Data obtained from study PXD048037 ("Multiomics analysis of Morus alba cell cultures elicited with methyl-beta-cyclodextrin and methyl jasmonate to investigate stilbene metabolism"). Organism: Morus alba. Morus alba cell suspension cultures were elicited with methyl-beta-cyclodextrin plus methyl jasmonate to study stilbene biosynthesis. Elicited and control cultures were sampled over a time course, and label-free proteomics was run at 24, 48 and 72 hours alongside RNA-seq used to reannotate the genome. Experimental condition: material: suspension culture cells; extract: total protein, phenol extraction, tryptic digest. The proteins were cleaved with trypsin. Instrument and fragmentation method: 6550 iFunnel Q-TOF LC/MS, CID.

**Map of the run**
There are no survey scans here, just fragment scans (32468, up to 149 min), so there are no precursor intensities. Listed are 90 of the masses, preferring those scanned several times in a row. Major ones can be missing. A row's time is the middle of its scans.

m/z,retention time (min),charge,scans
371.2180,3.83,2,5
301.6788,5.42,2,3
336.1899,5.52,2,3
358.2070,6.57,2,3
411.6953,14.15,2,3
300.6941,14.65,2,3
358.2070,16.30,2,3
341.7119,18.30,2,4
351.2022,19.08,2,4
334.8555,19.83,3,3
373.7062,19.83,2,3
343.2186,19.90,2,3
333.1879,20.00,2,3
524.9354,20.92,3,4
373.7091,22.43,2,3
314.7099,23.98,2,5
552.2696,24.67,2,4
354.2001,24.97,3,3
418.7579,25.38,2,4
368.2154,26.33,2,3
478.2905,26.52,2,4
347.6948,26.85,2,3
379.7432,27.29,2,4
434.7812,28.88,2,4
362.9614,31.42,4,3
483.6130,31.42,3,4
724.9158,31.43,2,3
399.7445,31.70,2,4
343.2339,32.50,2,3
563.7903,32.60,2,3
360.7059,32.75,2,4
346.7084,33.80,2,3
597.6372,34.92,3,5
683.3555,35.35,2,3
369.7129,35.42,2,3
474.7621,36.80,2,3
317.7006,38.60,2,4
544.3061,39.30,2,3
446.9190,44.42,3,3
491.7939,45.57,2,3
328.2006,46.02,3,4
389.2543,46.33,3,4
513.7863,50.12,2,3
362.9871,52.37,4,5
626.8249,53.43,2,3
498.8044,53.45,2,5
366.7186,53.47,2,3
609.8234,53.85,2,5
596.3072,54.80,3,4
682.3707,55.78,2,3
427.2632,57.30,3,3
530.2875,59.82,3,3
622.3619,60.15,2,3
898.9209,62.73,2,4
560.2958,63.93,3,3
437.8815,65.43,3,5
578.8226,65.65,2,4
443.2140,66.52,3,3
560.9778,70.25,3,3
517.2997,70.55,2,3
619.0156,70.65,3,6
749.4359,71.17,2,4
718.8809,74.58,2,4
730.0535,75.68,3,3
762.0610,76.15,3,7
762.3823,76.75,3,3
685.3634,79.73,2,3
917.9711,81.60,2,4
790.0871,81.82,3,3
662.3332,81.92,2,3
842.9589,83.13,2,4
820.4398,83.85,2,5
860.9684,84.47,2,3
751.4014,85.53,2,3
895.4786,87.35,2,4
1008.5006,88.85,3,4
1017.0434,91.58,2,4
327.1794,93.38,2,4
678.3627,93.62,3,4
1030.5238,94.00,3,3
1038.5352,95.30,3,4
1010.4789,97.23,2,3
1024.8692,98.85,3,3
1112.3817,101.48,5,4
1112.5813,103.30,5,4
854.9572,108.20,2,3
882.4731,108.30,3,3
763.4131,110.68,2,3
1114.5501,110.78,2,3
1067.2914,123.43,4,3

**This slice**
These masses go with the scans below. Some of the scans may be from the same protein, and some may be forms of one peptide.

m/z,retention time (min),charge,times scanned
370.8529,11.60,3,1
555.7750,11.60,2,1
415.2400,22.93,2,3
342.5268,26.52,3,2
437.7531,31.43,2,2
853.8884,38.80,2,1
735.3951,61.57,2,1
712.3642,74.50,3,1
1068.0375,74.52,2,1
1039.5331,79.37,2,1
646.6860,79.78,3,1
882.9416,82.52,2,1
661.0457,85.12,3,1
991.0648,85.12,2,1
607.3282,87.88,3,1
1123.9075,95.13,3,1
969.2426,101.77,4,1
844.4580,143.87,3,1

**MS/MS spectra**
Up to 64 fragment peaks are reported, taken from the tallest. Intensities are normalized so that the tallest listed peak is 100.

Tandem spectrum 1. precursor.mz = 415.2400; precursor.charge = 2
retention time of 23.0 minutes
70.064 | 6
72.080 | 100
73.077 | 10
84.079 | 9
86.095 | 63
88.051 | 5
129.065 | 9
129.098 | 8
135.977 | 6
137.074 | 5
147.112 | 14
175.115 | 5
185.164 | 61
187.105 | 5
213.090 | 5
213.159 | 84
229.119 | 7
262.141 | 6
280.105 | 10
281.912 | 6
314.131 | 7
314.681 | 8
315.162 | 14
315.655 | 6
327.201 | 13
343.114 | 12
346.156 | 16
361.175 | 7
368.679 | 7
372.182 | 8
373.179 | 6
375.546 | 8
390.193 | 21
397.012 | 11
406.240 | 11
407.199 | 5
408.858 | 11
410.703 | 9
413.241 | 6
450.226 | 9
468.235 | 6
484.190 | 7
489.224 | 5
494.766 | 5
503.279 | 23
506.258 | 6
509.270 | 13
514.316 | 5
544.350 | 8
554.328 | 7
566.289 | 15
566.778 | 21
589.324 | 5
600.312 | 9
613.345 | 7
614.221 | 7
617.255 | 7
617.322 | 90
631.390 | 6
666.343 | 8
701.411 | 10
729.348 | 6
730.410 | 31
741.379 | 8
What it could be:
* VLNLQDK 90%
Source protein: Heat shock 70 kDa protein 17 (L484_017703, W9SM97, Morus notabilis)
Ions assigned: V immonium = 72.080 | y5 = 617.322 | b2 = 213.159 | L/I immonium = 86.095 | a2 = 185.164 | y6 = 730.410 | y4 = 503.279 | y3 = 390.193 | y1 = 147.112 | b3 = 327.201 | precursor-H2O(2+) = 406.240 | K-NH3 immonium = 84.079 | b6-NH3 = 666.343 | y3-H2O = 372.182 | y2 = 262.141

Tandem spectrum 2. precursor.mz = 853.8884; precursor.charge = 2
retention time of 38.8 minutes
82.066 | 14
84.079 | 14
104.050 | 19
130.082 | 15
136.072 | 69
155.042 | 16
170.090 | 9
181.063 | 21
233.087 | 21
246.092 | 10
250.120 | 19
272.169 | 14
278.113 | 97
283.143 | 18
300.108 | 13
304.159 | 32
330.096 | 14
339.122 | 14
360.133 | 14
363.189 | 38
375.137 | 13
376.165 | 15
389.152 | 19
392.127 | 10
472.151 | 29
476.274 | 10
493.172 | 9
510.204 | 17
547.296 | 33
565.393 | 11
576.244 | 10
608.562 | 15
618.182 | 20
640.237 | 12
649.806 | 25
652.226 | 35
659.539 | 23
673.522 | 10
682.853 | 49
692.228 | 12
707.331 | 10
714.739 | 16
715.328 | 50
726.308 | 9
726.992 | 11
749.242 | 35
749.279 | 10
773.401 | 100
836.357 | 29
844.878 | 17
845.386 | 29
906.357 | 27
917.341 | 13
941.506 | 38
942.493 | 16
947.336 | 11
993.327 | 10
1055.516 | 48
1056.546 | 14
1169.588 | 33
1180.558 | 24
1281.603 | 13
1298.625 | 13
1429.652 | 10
What it could be:
* YNMENGGPAPEAITDK 99%
Source protein: phosphoglucomutase (alpha-D-glucose-1,6-bisphosphate-dependent) (L484_011993, W9RGV2, Morus notabilis)
Ions assigned: y7 = 773.401 | b2 = 278.113 | y14(2+) = 715.328 | y11 = 1055.516 | y9 = 941.506 | y3 = 363.189 | b7-NH3 = 749.242 | y12 = 1169.588 | precursor-NH3(2+) = 845.386 | y13(2+) = 649.806 | M immonium = 104.050 | a2 = 250.120 | precursor-H2O(2+) = 844.878 | y13-NH3 = 1281.603 | b9-NH3 = 917.341 | y13 = 1298.625 | b6-NH3 = 692.228 | b3-NH3 = 392.127 | y4 = 476.274 | int(NM) = 246.092 | y14 = 1429.652

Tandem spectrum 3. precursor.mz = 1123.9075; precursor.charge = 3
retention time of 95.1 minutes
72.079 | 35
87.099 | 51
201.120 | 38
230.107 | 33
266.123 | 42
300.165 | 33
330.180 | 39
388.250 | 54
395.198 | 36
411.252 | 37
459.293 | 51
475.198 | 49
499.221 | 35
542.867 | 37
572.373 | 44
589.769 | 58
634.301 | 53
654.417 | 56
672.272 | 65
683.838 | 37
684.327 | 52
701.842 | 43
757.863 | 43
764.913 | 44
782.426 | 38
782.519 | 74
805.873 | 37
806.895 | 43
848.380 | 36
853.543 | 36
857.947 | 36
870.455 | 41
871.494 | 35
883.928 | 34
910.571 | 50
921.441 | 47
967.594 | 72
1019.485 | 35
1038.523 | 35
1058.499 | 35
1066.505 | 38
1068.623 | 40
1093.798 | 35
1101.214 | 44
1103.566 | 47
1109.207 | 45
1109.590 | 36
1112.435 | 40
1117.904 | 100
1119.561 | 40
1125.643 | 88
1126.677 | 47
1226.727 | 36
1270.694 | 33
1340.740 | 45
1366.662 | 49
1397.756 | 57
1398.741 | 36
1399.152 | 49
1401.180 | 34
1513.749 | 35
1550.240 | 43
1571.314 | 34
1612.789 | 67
What it could be:
* ALIEEALHGSDMVFVTAGMGGGTGTGGAPIIAGIAK 90%
Source protein: Cell division protein FtsZ-2-2-like protein (L484_015396, W9RNX7, Morus notabilis)
Ions assigned: precursor-H2O(3+) = 1117.904 | y13 = 1125.643 | y8 = 782.519 | y11 = 967.594 | b15 = 1612.789 | y17 = 1397.756 | y4 = 388.250 | b12(2+) = 634.301 | y5 = 459.293 | y10 = 910.571 | b13 = 1366.662 | b18(2+) = 921.441 | y16 = 1340.740 | y6 = 572.373 | y18(2+) = 764.913 | b15(2+) = 806.895 | y21-H2O(2+) = 870.455 | y12 = 1068.623 | y2-NH3 = 201.120 | b13(2+) = 683.838 | y9 = 853.543 | y14 = 1226.727 | b14 = 1513.749 | V immonium = 72.079 | b17-H2O(2+) = 883.928

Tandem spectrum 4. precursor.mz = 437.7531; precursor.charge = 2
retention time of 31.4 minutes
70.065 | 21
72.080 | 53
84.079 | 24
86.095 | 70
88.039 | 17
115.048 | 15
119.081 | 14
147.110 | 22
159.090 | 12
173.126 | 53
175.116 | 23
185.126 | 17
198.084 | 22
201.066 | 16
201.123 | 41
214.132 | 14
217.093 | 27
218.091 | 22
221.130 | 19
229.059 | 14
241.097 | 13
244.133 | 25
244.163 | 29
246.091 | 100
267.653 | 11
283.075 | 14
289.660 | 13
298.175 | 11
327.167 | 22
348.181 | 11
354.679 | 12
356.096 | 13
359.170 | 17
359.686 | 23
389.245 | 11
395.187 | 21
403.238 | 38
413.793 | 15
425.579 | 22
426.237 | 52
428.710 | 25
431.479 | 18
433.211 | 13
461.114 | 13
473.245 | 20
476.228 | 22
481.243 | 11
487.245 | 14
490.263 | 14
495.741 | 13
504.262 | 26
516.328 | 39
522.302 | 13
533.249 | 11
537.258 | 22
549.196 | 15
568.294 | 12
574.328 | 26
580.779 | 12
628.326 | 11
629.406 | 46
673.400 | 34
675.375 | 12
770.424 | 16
What it could be:
* NMILGK(carb)R 90%
Source protein: phosphoglucomutase (alpha-D-glucose-1,6-bisphosphate-dependent) (L484_011993, W9RGV2, Morus notabilis)
Ions assigned: b2 = 246.091 | L/I immonium = 86.095 | y5 = 629.406 | y4 = 516.328 | y3 = 403.238 | y1 = 175.116 | a2 = 218.091 | b3 = 359.170 | b2-NH3 = 229.059

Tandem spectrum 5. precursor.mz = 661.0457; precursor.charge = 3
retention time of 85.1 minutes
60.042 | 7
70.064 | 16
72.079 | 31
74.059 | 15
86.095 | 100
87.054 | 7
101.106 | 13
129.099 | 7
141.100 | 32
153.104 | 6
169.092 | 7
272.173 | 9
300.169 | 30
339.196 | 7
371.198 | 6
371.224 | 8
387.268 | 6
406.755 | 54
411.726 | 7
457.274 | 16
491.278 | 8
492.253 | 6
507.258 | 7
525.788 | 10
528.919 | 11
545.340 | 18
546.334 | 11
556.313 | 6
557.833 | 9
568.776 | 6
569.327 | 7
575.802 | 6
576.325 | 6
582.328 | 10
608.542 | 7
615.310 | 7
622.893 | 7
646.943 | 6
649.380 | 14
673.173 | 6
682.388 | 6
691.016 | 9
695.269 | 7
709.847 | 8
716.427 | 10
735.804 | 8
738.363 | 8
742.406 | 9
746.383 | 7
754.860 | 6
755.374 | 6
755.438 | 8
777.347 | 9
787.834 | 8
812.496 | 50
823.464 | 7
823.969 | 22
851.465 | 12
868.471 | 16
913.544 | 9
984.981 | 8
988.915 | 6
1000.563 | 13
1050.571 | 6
What it could be:
* IWVGQNGLLSTPAVSAVIR 90%
Source protein: phosphoglucomutase (alpha-D-glucose-1,6-bisphosphate-dependent) (L484_011993, W9RGV2, Morus notabilis)
Ions assigned: L/I immonium = 86.095 | y8(2+) = 406.755 | y8 = 812.496 | V immonium = 72.079 | b2 = 300.169 | y5 = 545.340 | b8 = 868.471 | y9(2+) = 457.274 | P immonium = 70.064 | T immonium = 74.059 | y10 = 1000.563 | a2 = 272.173 | y9 = 913.544 | int(GLLS) = 371.224 | b7-NH3 = 738.363 | N immonium = 87.054 | b7 = 755.374 | y3 = 387.268 | b10-H2O = 1050.571

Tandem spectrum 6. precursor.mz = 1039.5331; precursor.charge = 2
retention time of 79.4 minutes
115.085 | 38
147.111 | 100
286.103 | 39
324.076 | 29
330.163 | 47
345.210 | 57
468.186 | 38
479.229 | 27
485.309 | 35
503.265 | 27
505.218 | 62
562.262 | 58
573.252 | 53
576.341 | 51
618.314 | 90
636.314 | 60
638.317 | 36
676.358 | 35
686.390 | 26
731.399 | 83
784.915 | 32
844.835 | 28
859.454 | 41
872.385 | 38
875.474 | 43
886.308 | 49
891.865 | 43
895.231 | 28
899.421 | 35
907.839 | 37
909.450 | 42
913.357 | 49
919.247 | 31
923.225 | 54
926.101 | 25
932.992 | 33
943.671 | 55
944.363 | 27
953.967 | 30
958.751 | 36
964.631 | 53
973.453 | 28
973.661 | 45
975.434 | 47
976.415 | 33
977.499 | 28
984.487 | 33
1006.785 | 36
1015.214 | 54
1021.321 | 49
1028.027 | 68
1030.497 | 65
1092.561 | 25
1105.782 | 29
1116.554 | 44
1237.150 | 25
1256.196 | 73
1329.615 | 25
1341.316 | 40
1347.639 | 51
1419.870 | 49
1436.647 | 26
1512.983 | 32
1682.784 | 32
What it could be:
* IFVEELGAQESSLLNCTPK 98%
Source protein: phosphoglucomutase (alpha-D-glucose-1,6-bisphosphate-dependent) (L484_011993, W9RGV2, Morus notabilis)
Ions assigned: y1 = 147.111 | b5 = 618.314 | b6 = 731.399 | y5 = 562.262 | y3 = 345.210 | y13 = 1347.639 | b10 = 1116.554 | y8 = 875.474 | y17(2+) = 909.450 | b8 = 859.454

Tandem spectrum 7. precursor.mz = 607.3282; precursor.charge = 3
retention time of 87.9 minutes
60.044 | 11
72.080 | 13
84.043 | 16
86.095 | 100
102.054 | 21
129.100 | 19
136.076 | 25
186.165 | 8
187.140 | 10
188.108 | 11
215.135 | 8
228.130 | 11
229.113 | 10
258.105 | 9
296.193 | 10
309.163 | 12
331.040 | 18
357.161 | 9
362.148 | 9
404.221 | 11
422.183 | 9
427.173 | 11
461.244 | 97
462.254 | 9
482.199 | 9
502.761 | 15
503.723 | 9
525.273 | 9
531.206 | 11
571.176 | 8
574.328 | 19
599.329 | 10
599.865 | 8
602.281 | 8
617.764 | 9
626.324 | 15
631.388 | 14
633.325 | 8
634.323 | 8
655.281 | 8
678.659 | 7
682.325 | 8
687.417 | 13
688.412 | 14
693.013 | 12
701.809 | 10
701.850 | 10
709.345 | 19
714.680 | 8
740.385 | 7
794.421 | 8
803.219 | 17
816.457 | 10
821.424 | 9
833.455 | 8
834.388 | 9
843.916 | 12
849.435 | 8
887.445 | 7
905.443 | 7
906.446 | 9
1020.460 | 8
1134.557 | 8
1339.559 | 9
What it could be:
* LTVDEIYAVELIGGATR 90%
Source protein: Heat shock 70 kDa protein 17 (L484_017703, W9SM97, Morus notabilis)
Ions assigned: L/I immonium = 86.095 | y5 = 461.244 | Y immonium = 136.076 | E immonium = 102.054 | y6 = 574.328 | E-H2O immonium = 84.043 | V immonium = 72.080 | y7 = 687.417 | y4 = 404.221 | y8 = 816.457 | b3-H2O = 296.193 | b2 = 215.135 | y15-H2O(2+) = 794.421 | b8-H2O = 887.445

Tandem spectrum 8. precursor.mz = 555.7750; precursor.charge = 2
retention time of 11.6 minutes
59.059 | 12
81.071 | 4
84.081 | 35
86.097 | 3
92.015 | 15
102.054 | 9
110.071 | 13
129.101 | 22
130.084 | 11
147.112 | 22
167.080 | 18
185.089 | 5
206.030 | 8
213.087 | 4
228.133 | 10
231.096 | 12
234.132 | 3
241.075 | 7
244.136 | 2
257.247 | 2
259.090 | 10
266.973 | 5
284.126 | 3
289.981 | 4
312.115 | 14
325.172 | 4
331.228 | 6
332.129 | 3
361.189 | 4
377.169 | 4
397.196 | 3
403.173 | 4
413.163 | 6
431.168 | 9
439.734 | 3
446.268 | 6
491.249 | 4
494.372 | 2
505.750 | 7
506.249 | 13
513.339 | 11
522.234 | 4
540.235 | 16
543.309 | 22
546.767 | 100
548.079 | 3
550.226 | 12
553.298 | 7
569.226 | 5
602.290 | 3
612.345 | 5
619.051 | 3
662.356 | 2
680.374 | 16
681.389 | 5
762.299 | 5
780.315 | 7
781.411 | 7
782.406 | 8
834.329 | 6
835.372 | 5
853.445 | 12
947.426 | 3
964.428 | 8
What it could be:
* EEATHPDALK 99%
Source protein: Aquaporin TIP1-1 (L484_022578, W9RIV2, Morus notabilis)
Ions assigned: precursor-H2O(2+) = 546.767 | K-NH3 immonium = 84.081 | y1-H2O = 129.101 | y1 = 147.112 | y5 = 543.309 | y6 = 680.374 | b3-H2O = 312.115 | H immonium = 110.071 | b5-H2O = 550.226 | a2 = 231.096 | y1-NH3 = 130.084 | b2 = 259.090 | a1 = 102.054 | b4 = 431.168 | b9 = 964.428 | b7 = 780.315 | y7 = 781.411 | b4-H2O = 413.163 | y3 = 331.228 | int(PD-CO) = 185.089 | b7-H2O = 762.299 | y9(2+) = 491.249 | int(PD) = 213.087 | L/I immonium = 86.097 | y6-H2O = 662.356

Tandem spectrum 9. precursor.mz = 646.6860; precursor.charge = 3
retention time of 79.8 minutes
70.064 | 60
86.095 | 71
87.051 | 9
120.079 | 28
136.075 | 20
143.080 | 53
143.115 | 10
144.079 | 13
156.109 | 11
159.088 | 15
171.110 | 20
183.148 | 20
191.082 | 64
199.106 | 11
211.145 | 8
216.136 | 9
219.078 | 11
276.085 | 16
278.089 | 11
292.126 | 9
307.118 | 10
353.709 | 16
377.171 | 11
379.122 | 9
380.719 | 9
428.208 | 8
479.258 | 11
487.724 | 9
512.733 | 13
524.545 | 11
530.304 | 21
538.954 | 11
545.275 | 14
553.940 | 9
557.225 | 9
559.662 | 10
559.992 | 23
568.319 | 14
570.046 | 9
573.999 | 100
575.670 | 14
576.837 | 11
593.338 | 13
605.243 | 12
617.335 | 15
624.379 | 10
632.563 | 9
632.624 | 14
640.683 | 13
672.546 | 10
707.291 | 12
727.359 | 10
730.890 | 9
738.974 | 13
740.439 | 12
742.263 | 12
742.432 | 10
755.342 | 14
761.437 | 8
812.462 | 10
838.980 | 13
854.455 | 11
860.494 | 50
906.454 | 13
What it could be: no peptide assigned

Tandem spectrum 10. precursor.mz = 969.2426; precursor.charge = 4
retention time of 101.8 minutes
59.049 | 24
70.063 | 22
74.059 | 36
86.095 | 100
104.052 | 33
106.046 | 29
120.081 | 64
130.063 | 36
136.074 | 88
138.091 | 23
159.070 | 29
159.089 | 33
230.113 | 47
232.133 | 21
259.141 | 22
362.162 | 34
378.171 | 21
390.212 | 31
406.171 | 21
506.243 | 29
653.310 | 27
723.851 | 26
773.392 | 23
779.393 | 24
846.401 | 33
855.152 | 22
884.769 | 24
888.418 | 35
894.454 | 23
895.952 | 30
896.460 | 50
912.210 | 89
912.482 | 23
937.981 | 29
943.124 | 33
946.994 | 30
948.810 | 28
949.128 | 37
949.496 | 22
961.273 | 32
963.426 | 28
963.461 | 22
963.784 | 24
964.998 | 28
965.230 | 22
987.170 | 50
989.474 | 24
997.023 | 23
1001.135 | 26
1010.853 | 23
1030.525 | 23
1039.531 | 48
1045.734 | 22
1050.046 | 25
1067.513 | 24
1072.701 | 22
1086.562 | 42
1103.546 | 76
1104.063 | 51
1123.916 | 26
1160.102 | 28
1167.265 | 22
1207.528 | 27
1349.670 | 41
What it could be:
* TQFQLGNGALFGASYIQSVTPHLSLGGEVFWAGQHR 60%
Source protein: Mitochondrial import receptor subunit TOM40-1-like protein (L484_021734, W9RWE4, Morus notabilis), if the peptide is right
Ions assigned: L/I immonium = 86.095 | Y immonium = 136.074 | y20(2+) = 1103.546 | F immonium = 120.081 | y16(2+) iso1 = 896.460 | y19(2+) = 1039.531 | b2 = 230.113 | a1 = 74.059 | b8 = 846.401 | W immonium = 159.089 | y16(2+) = 895.952 | y17-NH3(2+) = 937.981 | y21(2+) = 1160.102 | precursor-NH3(4+) = 964.998 | y26(3+) = 948.810 | y32(3+) = 1123.916 | b10 = 1030.525 | P immonium = 70.063

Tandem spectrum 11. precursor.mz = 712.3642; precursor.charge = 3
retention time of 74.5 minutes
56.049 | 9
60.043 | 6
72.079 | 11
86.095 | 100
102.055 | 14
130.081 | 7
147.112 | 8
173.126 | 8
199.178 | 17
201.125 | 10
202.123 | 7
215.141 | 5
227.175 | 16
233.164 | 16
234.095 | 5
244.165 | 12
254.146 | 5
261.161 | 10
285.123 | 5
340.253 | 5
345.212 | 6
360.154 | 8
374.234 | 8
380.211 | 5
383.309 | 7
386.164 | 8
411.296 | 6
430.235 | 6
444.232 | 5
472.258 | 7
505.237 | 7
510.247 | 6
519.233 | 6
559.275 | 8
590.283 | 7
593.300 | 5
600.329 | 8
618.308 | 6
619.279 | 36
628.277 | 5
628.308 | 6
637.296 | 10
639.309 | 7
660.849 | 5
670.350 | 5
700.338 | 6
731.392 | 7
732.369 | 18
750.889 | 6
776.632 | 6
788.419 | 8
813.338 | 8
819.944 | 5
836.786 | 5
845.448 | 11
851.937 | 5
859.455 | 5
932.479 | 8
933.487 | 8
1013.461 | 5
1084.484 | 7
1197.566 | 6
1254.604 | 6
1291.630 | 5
Relative to scan 6, the neutral mass is about 57.02 Da heavier. The peaks in common include that scan's b5, b6, b8, y1 and y3. Shifted by that mass: scan 6's y5 to 619.279, y8 to 932.479.
What it could be:
* IFVEELGAQESSLLNC(cam)TPK 99%
Source protein: phosphoglucomutase (alpha-D-glucose-1,6-bisphosphate-dependent) (L484_011993, W9RGV2, Morus notabilis)
Ions assigned: L/I immonium = 86.095 | y5 = 619.279 | y6 = 732.369 | int(LL-CO) = 199.178 | int(LL) = 227.175 | a2 = 233.164 | E immonium = 102.055 | y2 = 244.165 | y7 = 845.448 | V immonium = 72.079 | b2 = 261.161 | y8 iso1 = 933.487 | y1 = 147.112 | b7 = 788.419 | y8 = 932.479 | int(GAQE) = 386.164 | b6 = 731.392 | y4 = 505.237 | S immonium = 60.043 | y3 = 345.212 | b5 = 618.308 | b8 = 859.455

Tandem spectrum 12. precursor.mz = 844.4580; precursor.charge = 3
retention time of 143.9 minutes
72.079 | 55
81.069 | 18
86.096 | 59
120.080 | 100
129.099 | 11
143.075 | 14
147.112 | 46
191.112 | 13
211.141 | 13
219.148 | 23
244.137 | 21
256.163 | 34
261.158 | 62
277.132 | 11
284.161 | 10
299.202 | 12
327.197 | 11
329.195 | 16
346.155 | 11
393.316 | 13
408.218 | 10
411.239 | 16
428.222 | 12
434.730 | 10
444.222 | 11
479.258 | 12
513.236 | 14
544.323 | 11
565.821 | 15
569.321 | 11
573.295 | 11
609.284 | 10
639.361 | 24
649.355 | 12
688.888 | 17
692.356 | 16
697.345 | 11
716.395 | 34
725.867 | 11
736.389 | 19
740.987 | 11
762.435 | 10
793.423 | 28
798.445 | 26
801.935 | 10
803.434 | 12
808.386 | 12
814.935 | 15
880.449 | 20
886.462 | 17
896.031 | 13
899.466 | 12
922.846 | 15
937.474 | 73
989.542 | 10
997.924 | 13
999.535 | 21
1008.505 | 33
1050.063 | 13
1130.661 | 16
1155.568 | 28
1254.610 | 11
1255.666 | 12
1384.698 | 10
What it could be:
* AALAEFISTLIFVFAGSGSGIAFNK 99%
Source protein: Aquaporin TIP1-1 (L484_022578, W9RIV2, Morus notabilis)
Ions assigned: F immonium = 120.080 | y10 = 937.474 | y2 = 261.158 | L/I immonium = 86.096 | V immonium = 72.079 | y1 = 147.112 | b3 = 256.163 | b7 = 716.395 | y11 = 1008.505 | y12 = 1155.568 | y8 = 793.423 | b10-H2O = 999.535 | y9 = 880.449 | y7 = 736.389 | b9-H2O = 886.462 | b11 = 1130.661 | y14-H2O(2+) = 692.356 | y6 = 649.355 | y18-H2O(2+) = 899.466 | b8 = 803.434 | y4 = 479.258 | b4 = 327.197 | y3 = 408.218 | y14-NH3 = 1384.698

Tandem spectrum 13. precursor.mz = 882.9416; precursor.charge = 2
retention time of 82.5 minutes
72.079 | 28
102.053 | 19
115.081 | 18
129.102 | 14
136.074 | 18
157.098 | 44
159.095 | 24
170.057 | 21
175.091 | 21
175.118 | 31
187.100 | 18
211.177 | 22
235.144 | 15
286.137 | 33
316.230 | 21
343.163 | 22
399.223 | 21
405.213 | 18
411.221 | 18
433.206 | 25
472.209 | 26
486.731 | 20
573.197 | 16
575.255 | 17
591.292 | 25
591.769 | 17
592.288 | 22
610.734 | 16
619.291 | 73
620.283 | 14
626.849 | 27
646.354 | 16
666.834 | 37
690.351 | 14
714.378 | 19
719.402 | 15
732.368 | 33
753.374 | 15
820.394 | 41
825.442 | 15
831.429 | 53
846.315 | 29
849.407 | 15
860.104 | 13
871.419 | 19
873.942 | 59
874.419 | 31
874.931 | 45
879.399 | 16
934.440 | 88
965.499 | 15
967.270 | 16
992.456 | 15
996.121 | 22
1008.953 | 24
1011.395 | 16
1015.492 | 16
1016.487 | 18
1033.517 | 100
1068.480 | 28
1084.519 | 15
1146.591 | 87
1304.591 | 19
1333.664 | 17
What it could be:
* GVEFWIVNTDVQAMR 99%
Source protein: Cell division protein FtsZ-2-2-like protein (L484_015396, W9RNX7, Morus notabilis)
Ions assigned: y9 = 1033.517 | y8 = 934.440 | y10 = 1146.591 | b5 = 619.291 | precursor-H2O(2+) = 873.942 | b7 = 831.429 | b2 = 157.098 | y7 = 820.394 | y11(2+) = 666.834 | b6 = 732.368 | b3 = 286.137 | precursor-NH3(2+) = 874.419 | y1 = 175.118 | V immonium = 72.079 | b4 = 433.206 | a5 = 591.292 | E immonium = 102.053 | y9-NH3 = 1016.487 | a4 = 405.213 | y9-H2O = 1015.492 | a2 = 129.102

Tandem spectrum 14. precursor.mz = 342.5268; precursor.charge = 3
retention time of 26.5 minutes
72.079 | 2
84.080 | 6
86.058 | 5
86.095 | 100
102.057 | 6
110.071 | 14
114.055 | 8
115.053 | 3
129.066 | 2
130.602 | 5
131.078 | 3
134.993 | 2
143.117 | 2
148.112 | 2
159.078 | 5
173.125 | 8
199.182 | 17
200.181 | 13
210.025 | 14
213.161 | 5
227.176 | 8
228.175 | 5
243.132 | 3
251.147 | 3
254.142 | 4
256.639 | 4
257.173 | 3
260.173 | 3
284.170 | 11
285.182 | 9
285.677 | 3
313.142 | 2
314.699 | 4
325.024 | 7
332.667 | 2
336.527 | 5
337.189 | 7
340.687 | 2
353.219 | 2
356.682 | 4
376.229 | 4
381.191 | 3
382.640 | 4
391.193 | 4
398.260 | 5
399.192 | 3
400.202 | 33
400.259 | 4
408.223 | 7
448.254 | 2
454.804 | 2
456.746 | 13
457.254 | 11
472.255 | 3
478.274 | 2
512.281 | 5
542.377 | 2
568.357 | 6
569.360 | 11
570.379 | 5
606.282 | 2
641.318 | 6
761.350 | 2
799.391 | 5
What it could be:
* ILSAELDHK 99%
Source protein: Mitochondrial import receptor subunit TOM40-1-like protein (L484_021734, W9RWE4, Morus notabilis)
Ions assigned: L/I immonium = 86.095 | y7(2+) = 400.202 | a2 = 199.182 | H immonium = 110.071 | y8(2+) = 456.746 | y2 = 284.170 | b2 = 227.176 | y5 = 641.318 | K-NH3 immonium = 84.080 | y4 = 512.281 | y7 = 799.391 | precursor-H2O(3+) = 336.527 | y7-H2O(2+) = 391.193 | y6(2+) = 356.682 | y3 = 399.192 | int(EL) = 243.132 | y3-H2O = 381.191

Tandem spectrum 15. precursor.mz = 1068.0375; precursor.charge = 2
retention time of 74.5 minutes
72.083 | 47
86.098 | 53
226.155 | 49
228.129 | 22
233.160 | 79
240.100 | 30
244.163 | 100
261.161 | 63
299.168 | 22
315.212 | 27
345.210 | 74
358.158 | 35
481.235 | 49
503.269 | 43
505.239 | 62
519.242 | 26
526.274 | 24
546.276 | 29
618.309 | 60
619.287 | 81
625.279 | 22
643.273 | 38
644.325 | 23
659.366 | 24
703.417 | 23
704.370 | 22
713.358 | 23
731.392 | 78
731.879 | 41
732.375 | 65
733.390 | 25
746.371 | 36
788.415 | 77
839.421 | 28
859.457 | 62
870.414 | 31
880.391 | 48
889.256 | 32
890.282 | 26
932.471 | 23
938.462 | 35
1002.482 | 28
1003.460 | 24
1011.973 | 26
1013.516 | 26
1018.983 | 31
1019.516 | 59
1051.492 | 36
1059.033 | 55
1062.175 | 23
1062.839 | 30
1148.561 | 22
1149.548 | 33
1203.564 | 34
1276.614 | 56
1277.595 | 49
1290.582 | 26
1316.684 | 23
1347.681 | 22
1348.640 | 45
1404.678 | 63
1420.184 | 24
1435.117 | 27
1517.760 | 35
The same neutral mass as scan 11, in a different charge state and at about the same time. Shared peaks include that scan's b7, b8, y2, y3, y4, y5, y6 and y8.
What it could be:
* IFVEELGAQESSLLNC(cam)TPK 99%
Source protein: phosphoglucomutase (alpha-D-glucose-1,6-bisphosphate-dependent) (L484_011993, W9RGV2, Morus notabilis)
Ions assigned: y2 = 244.163 | y5 = 619.287 | b6 = 731.392 | b7 = 788.415 | y3 = 345.210 | y6 = 732.375 | b2 = 261.161 | y13 = 1404.678 | y4 = 505.239 | b8 = 859.457 | b5 = 618.309 | y9 = 1019.516 | y11 = 1276.614 | precursor-H2O(2+) = 1059.033 | L/I immonium = 86.098 | y2-H2O = 226.155 | V immonium = 72.083 | y14 = 1517.760 | int(VEE) = 358.158 | y9-NH3 = 1002.482 | y8 = 932.471 | y12 = 1347.681 | y10 = 1148.561

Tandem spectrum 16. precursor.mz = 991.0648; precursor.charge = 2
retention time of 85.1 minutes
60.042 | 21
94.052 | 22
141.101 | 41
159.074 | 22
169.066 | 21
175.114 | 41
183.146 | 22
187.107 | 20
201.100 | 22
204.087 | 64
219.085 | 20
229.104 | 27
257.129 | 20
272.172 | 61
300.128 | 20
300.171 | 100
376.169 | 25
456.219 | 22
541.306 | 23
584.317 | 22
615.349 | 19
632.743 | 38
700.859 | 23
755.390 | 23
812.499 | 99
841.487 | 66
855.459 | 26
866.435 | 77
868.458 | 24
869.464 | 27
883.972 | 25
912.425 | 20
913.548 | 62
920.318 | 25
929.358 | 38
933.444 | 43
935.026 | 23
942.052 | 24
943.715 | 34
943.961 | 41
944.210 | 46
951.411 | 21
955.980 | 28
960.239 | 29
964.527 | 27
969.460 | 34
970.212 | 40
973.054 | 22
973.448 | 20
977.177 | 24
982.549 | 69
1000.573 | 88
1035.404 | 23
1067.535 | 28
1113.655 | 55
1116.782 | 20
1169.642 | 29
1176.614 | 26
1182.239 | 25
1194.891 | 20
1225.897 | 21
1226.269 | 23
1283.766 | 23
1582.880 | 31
The same neutral mass as scan 5, in a different charge state and at about the same time. Shared peaks include that scan's b2, b7, b8, y8, y9 and y10.
What it could be:
* IWVGQNGLLSTPAVSAVIR 99%
Source protein: phosphoglucomutase (alpha-D-glucose-1,6-bisphosphate-dependent) (L484_011993, W9RGV2, Morus notabilis)
Ions assigned: b2 = 300.171 | y8 = 812.499 | y10 = 1000.573 | precursor-NH3(2+) = 982.549 | y17(2+) = 841.487 | y9 = 913.548 | a2 = 272.172 | y11 = 1113.655 | y16 = 1582.880 | b11 = 1169.642 | b9-NH3 = 964.527 | b8 iso1 = 869.464 | b8 = 868.458 | b7 = 755.390 | y13 = 1283.766 | b5 = 584.317 | int(GQN) = 300.128

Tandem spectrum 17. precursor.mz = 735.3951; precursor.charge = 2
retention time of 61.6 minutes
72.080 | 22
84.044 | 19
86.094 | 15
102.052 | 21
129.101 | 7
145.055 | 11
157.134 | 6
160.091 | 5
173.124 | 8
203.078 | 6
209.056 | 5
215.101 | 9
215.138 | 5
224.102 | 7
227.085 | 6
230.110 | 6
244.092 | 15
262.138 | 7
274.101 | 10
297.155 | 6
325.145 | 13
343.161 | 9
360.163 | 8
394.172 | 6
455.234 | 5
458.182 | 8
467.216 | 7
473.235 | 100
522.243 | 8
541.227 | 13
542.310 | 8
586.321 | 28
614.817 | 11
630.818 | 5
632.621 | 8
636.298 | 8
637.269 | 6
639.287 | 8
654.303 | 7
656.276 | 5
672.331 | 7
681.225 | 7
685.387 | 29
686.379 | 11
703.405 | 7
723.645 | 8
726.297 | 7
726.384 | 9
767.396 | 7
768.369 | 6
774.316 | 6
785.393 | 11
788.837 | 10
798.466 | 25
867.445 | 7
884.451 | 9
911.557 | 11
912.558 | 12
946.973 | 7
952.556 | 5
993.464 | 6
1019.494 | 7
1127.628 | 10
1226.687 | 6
What it could be:
* ENVDTLIVIPNDK 99%
Source protein: Cell division protein FtsZ-2-2-like protein (L484_015396, W9RNX7, Morus notabilis)
Ions assigned: y4 = 473.235 | y6 = 685.387 | y5 = 586.321 | y7 = 798.466 | V immonium = 72.080 | E-H2O immonium = 84.044 | b2 = 244.092 | L/I immonium = 86.094 | b3-H2O = 325.145 | b5-H2O = 541.227 | y8 iso1 = 912.558 | b7 = 785.393 | y8 = 911.557 | y10 = 1127.628 | precursor-H2O(2+) = 726.384 | int(VD) = 215.101 | b3 = 343.161 | b4 = 458.182 | b7-H2O = 767.396 | y1-H2O = 129.101 | y2 = 262.138 | b6 = 672.331 | b8-NH3 = 867.445 | b6-H2O = 654.303 | b7-NH3 = 768.369 | y11 = 1226.687 | int(TL) = 215.138

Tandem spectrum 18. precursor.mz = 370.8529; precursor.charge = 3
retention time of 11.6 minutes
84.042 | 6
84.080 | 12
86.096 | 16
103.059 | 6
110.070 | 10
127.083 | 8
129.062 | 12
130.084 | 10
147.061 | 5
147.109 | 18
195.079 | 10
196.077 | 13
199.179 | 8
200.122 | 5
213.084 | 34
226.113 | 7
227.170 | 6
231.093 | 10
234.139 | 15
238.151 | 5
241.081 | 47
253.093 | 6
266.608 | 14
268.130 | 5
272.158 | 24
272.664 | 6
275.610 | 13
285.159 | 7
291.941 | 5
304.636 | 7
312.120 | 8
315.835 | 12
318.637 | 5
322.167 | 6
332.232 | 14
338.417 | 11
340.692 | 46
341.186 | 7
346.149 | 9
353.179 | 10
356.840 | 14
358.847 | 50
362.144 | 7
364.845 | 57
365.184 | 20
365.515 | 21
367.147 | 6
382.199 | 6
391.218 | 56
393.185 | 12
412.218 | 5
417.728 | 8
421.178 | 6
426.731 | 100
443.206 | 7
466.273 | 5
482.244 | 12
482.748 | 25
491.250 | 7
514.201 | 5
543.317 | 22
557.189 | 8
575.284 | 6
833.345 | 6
What it could be:
* EEATHPDALK 99%
Source protein: Aquaporin TIP1-1 (L484_022578, W9RIV2, Morus notabilis)
Ions assigned: y8(2+) = 426.731 | precursor-H2O(3+) = 364.845 | y7(2+) = 391.218 | b2-H2O = 241.081 | y6(2+) = 340.692 | y9-NH3(2+) = 482.748 | y5(2+) = 272.158 | y5 = 543.317 | precursor-NH3(3+) iso1 = 365.515 | precursor-NH3(3+) = 365.184 | L/I immonium = 86.096 | y9-H2O(2+) = 482.244 | K-NH3 immonium = 84.080 | a2 = 231.093 | H immonium = 110.070 | y1-NH3 = 130.084 | b3-H2O = 312.120 | y8-H2O(2+) = 417.728 | y9(2+) = 491.250 | b8-H2O = 833.345

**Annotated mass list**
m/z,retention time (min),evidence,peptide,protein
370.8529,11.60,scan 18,EEATHPDALK,Aquaporin TIP1-1 (W9RIV2)
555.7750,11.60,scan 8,EEATHPDALK,Aquaporin TIP1-1 (W9RIV2)
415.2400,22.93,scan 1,VLNLQDK,Heat shock 70 kDa protein 17 (W9SM97)
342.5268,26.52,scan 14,ILSAELDHK,Mitochondrial import receptor subunit TOM40-1-like protein (W9RWE4)
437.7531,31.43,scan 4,NMILGK(carb)R,"phosphoglucomutase (alpha-D-glucose-1,6-bisphosphate-dependent) (W9RGV2)"
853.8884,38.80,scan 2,YNMENGGPAPEAITDK,"phosphoglucomutase (alpha-D-glucose-1,6-bisphosphate-dependent) (W9RGV2)"
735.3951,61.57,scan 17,ENVDTLIVIPNDK,Cell division protein FtsZ-2-2-like protein (W9RNX7)
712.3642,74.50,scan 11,IFVEELGAQESSLLNC(cam)TPK,"phosphoglucomutase (alpha-D-glucose-1,6-bisphosphate-dependent) (W9RGV2)"
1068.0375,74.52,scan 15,IFVEELGAQESSLLNC(cam)TPK,"phosphoglucomutase (alpha-D-glucose-1,6-bisphosphate-dependent) (W9RGV2)"
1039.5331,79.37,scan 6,IFVEELGAQESSLLNCTPK,"phosphoglucomutase (alpha-D-glucose-1,6-bisphosphate-dependent) (W9RGV2)"
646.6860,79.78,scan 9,no label,-
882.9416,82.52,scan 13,GVEFWIVNTDVQAMR,Cell division protein FtsZ-2-2-like protein (W9RNX7)
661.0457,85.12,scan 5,IWVGQNGLLSTPAVSAVIR,"phosphoglucomutase (alpha-D-glucose-1,6-bisphosphate-dependent) (W9RGV2)"
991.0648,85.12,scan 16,IWVGQNGLLSTPAVSAVIR,"phosphoglucomutase (alpha-D-glucose-1,6-bisphosphate-dependent) (W9RGV2)"
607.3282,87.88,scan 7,LTVDEIYAVELIGGATR,Heat shock 70 kDa protein 17 (W9SM97)
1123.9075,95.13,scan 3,ALIEEALHGSDMVFVTAGMGGGTGTGGAPIIAGIAK,Cell division protein FtsZ-2-2-like protein (W9RNX7)
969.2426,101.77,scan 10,TQFQLGNGALFGASYIQSVTPHLSLGGEVFWAGQHR (uncertain),"Mitochondrial import receptor subunit TOM40-1-like protein (W9RWE4), if the peptide is right"
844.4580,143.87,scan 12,AALAEFISTLIFVFAGSGSGIAFNK,Aquaporin TIP1-1 (W9RIV2)

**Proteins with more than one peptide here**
- Scans 1 and 7: 2 peptides of Heat shock 70 kDa protein 17 (L484_017703, W9SM97, Morus notabilis). These scans cover residues 364-380 and 801-807 of its 878 residues.
- Scans 2, 4, 5, 6, 11, 15 and 16: 4 peptides of phosphoglucomutase (alpha-D-glucose-1,6-bisphosphate-dependent) (L484_011993, W9RGV2, Morus notabilis). These scans cover residues 87-105, 138-153, 240-258 and 305-311 of its 582 residues.
- Scans 3, 13 and 17: 3 peptides of Cell division protein FtsZ-2-2-like protein (L484_015396, W9RNX7, Morus notabilis). These scans cover residues 149-163, 201-236 and 270-282 of its 480 residues.
- Scans 8, 12 and 18: 2 peptides of Aquaporin TIP1-1 (L484_022578, W9RIV2, Morus notabilis). These scans cover residues 12-46 of its 251 residues.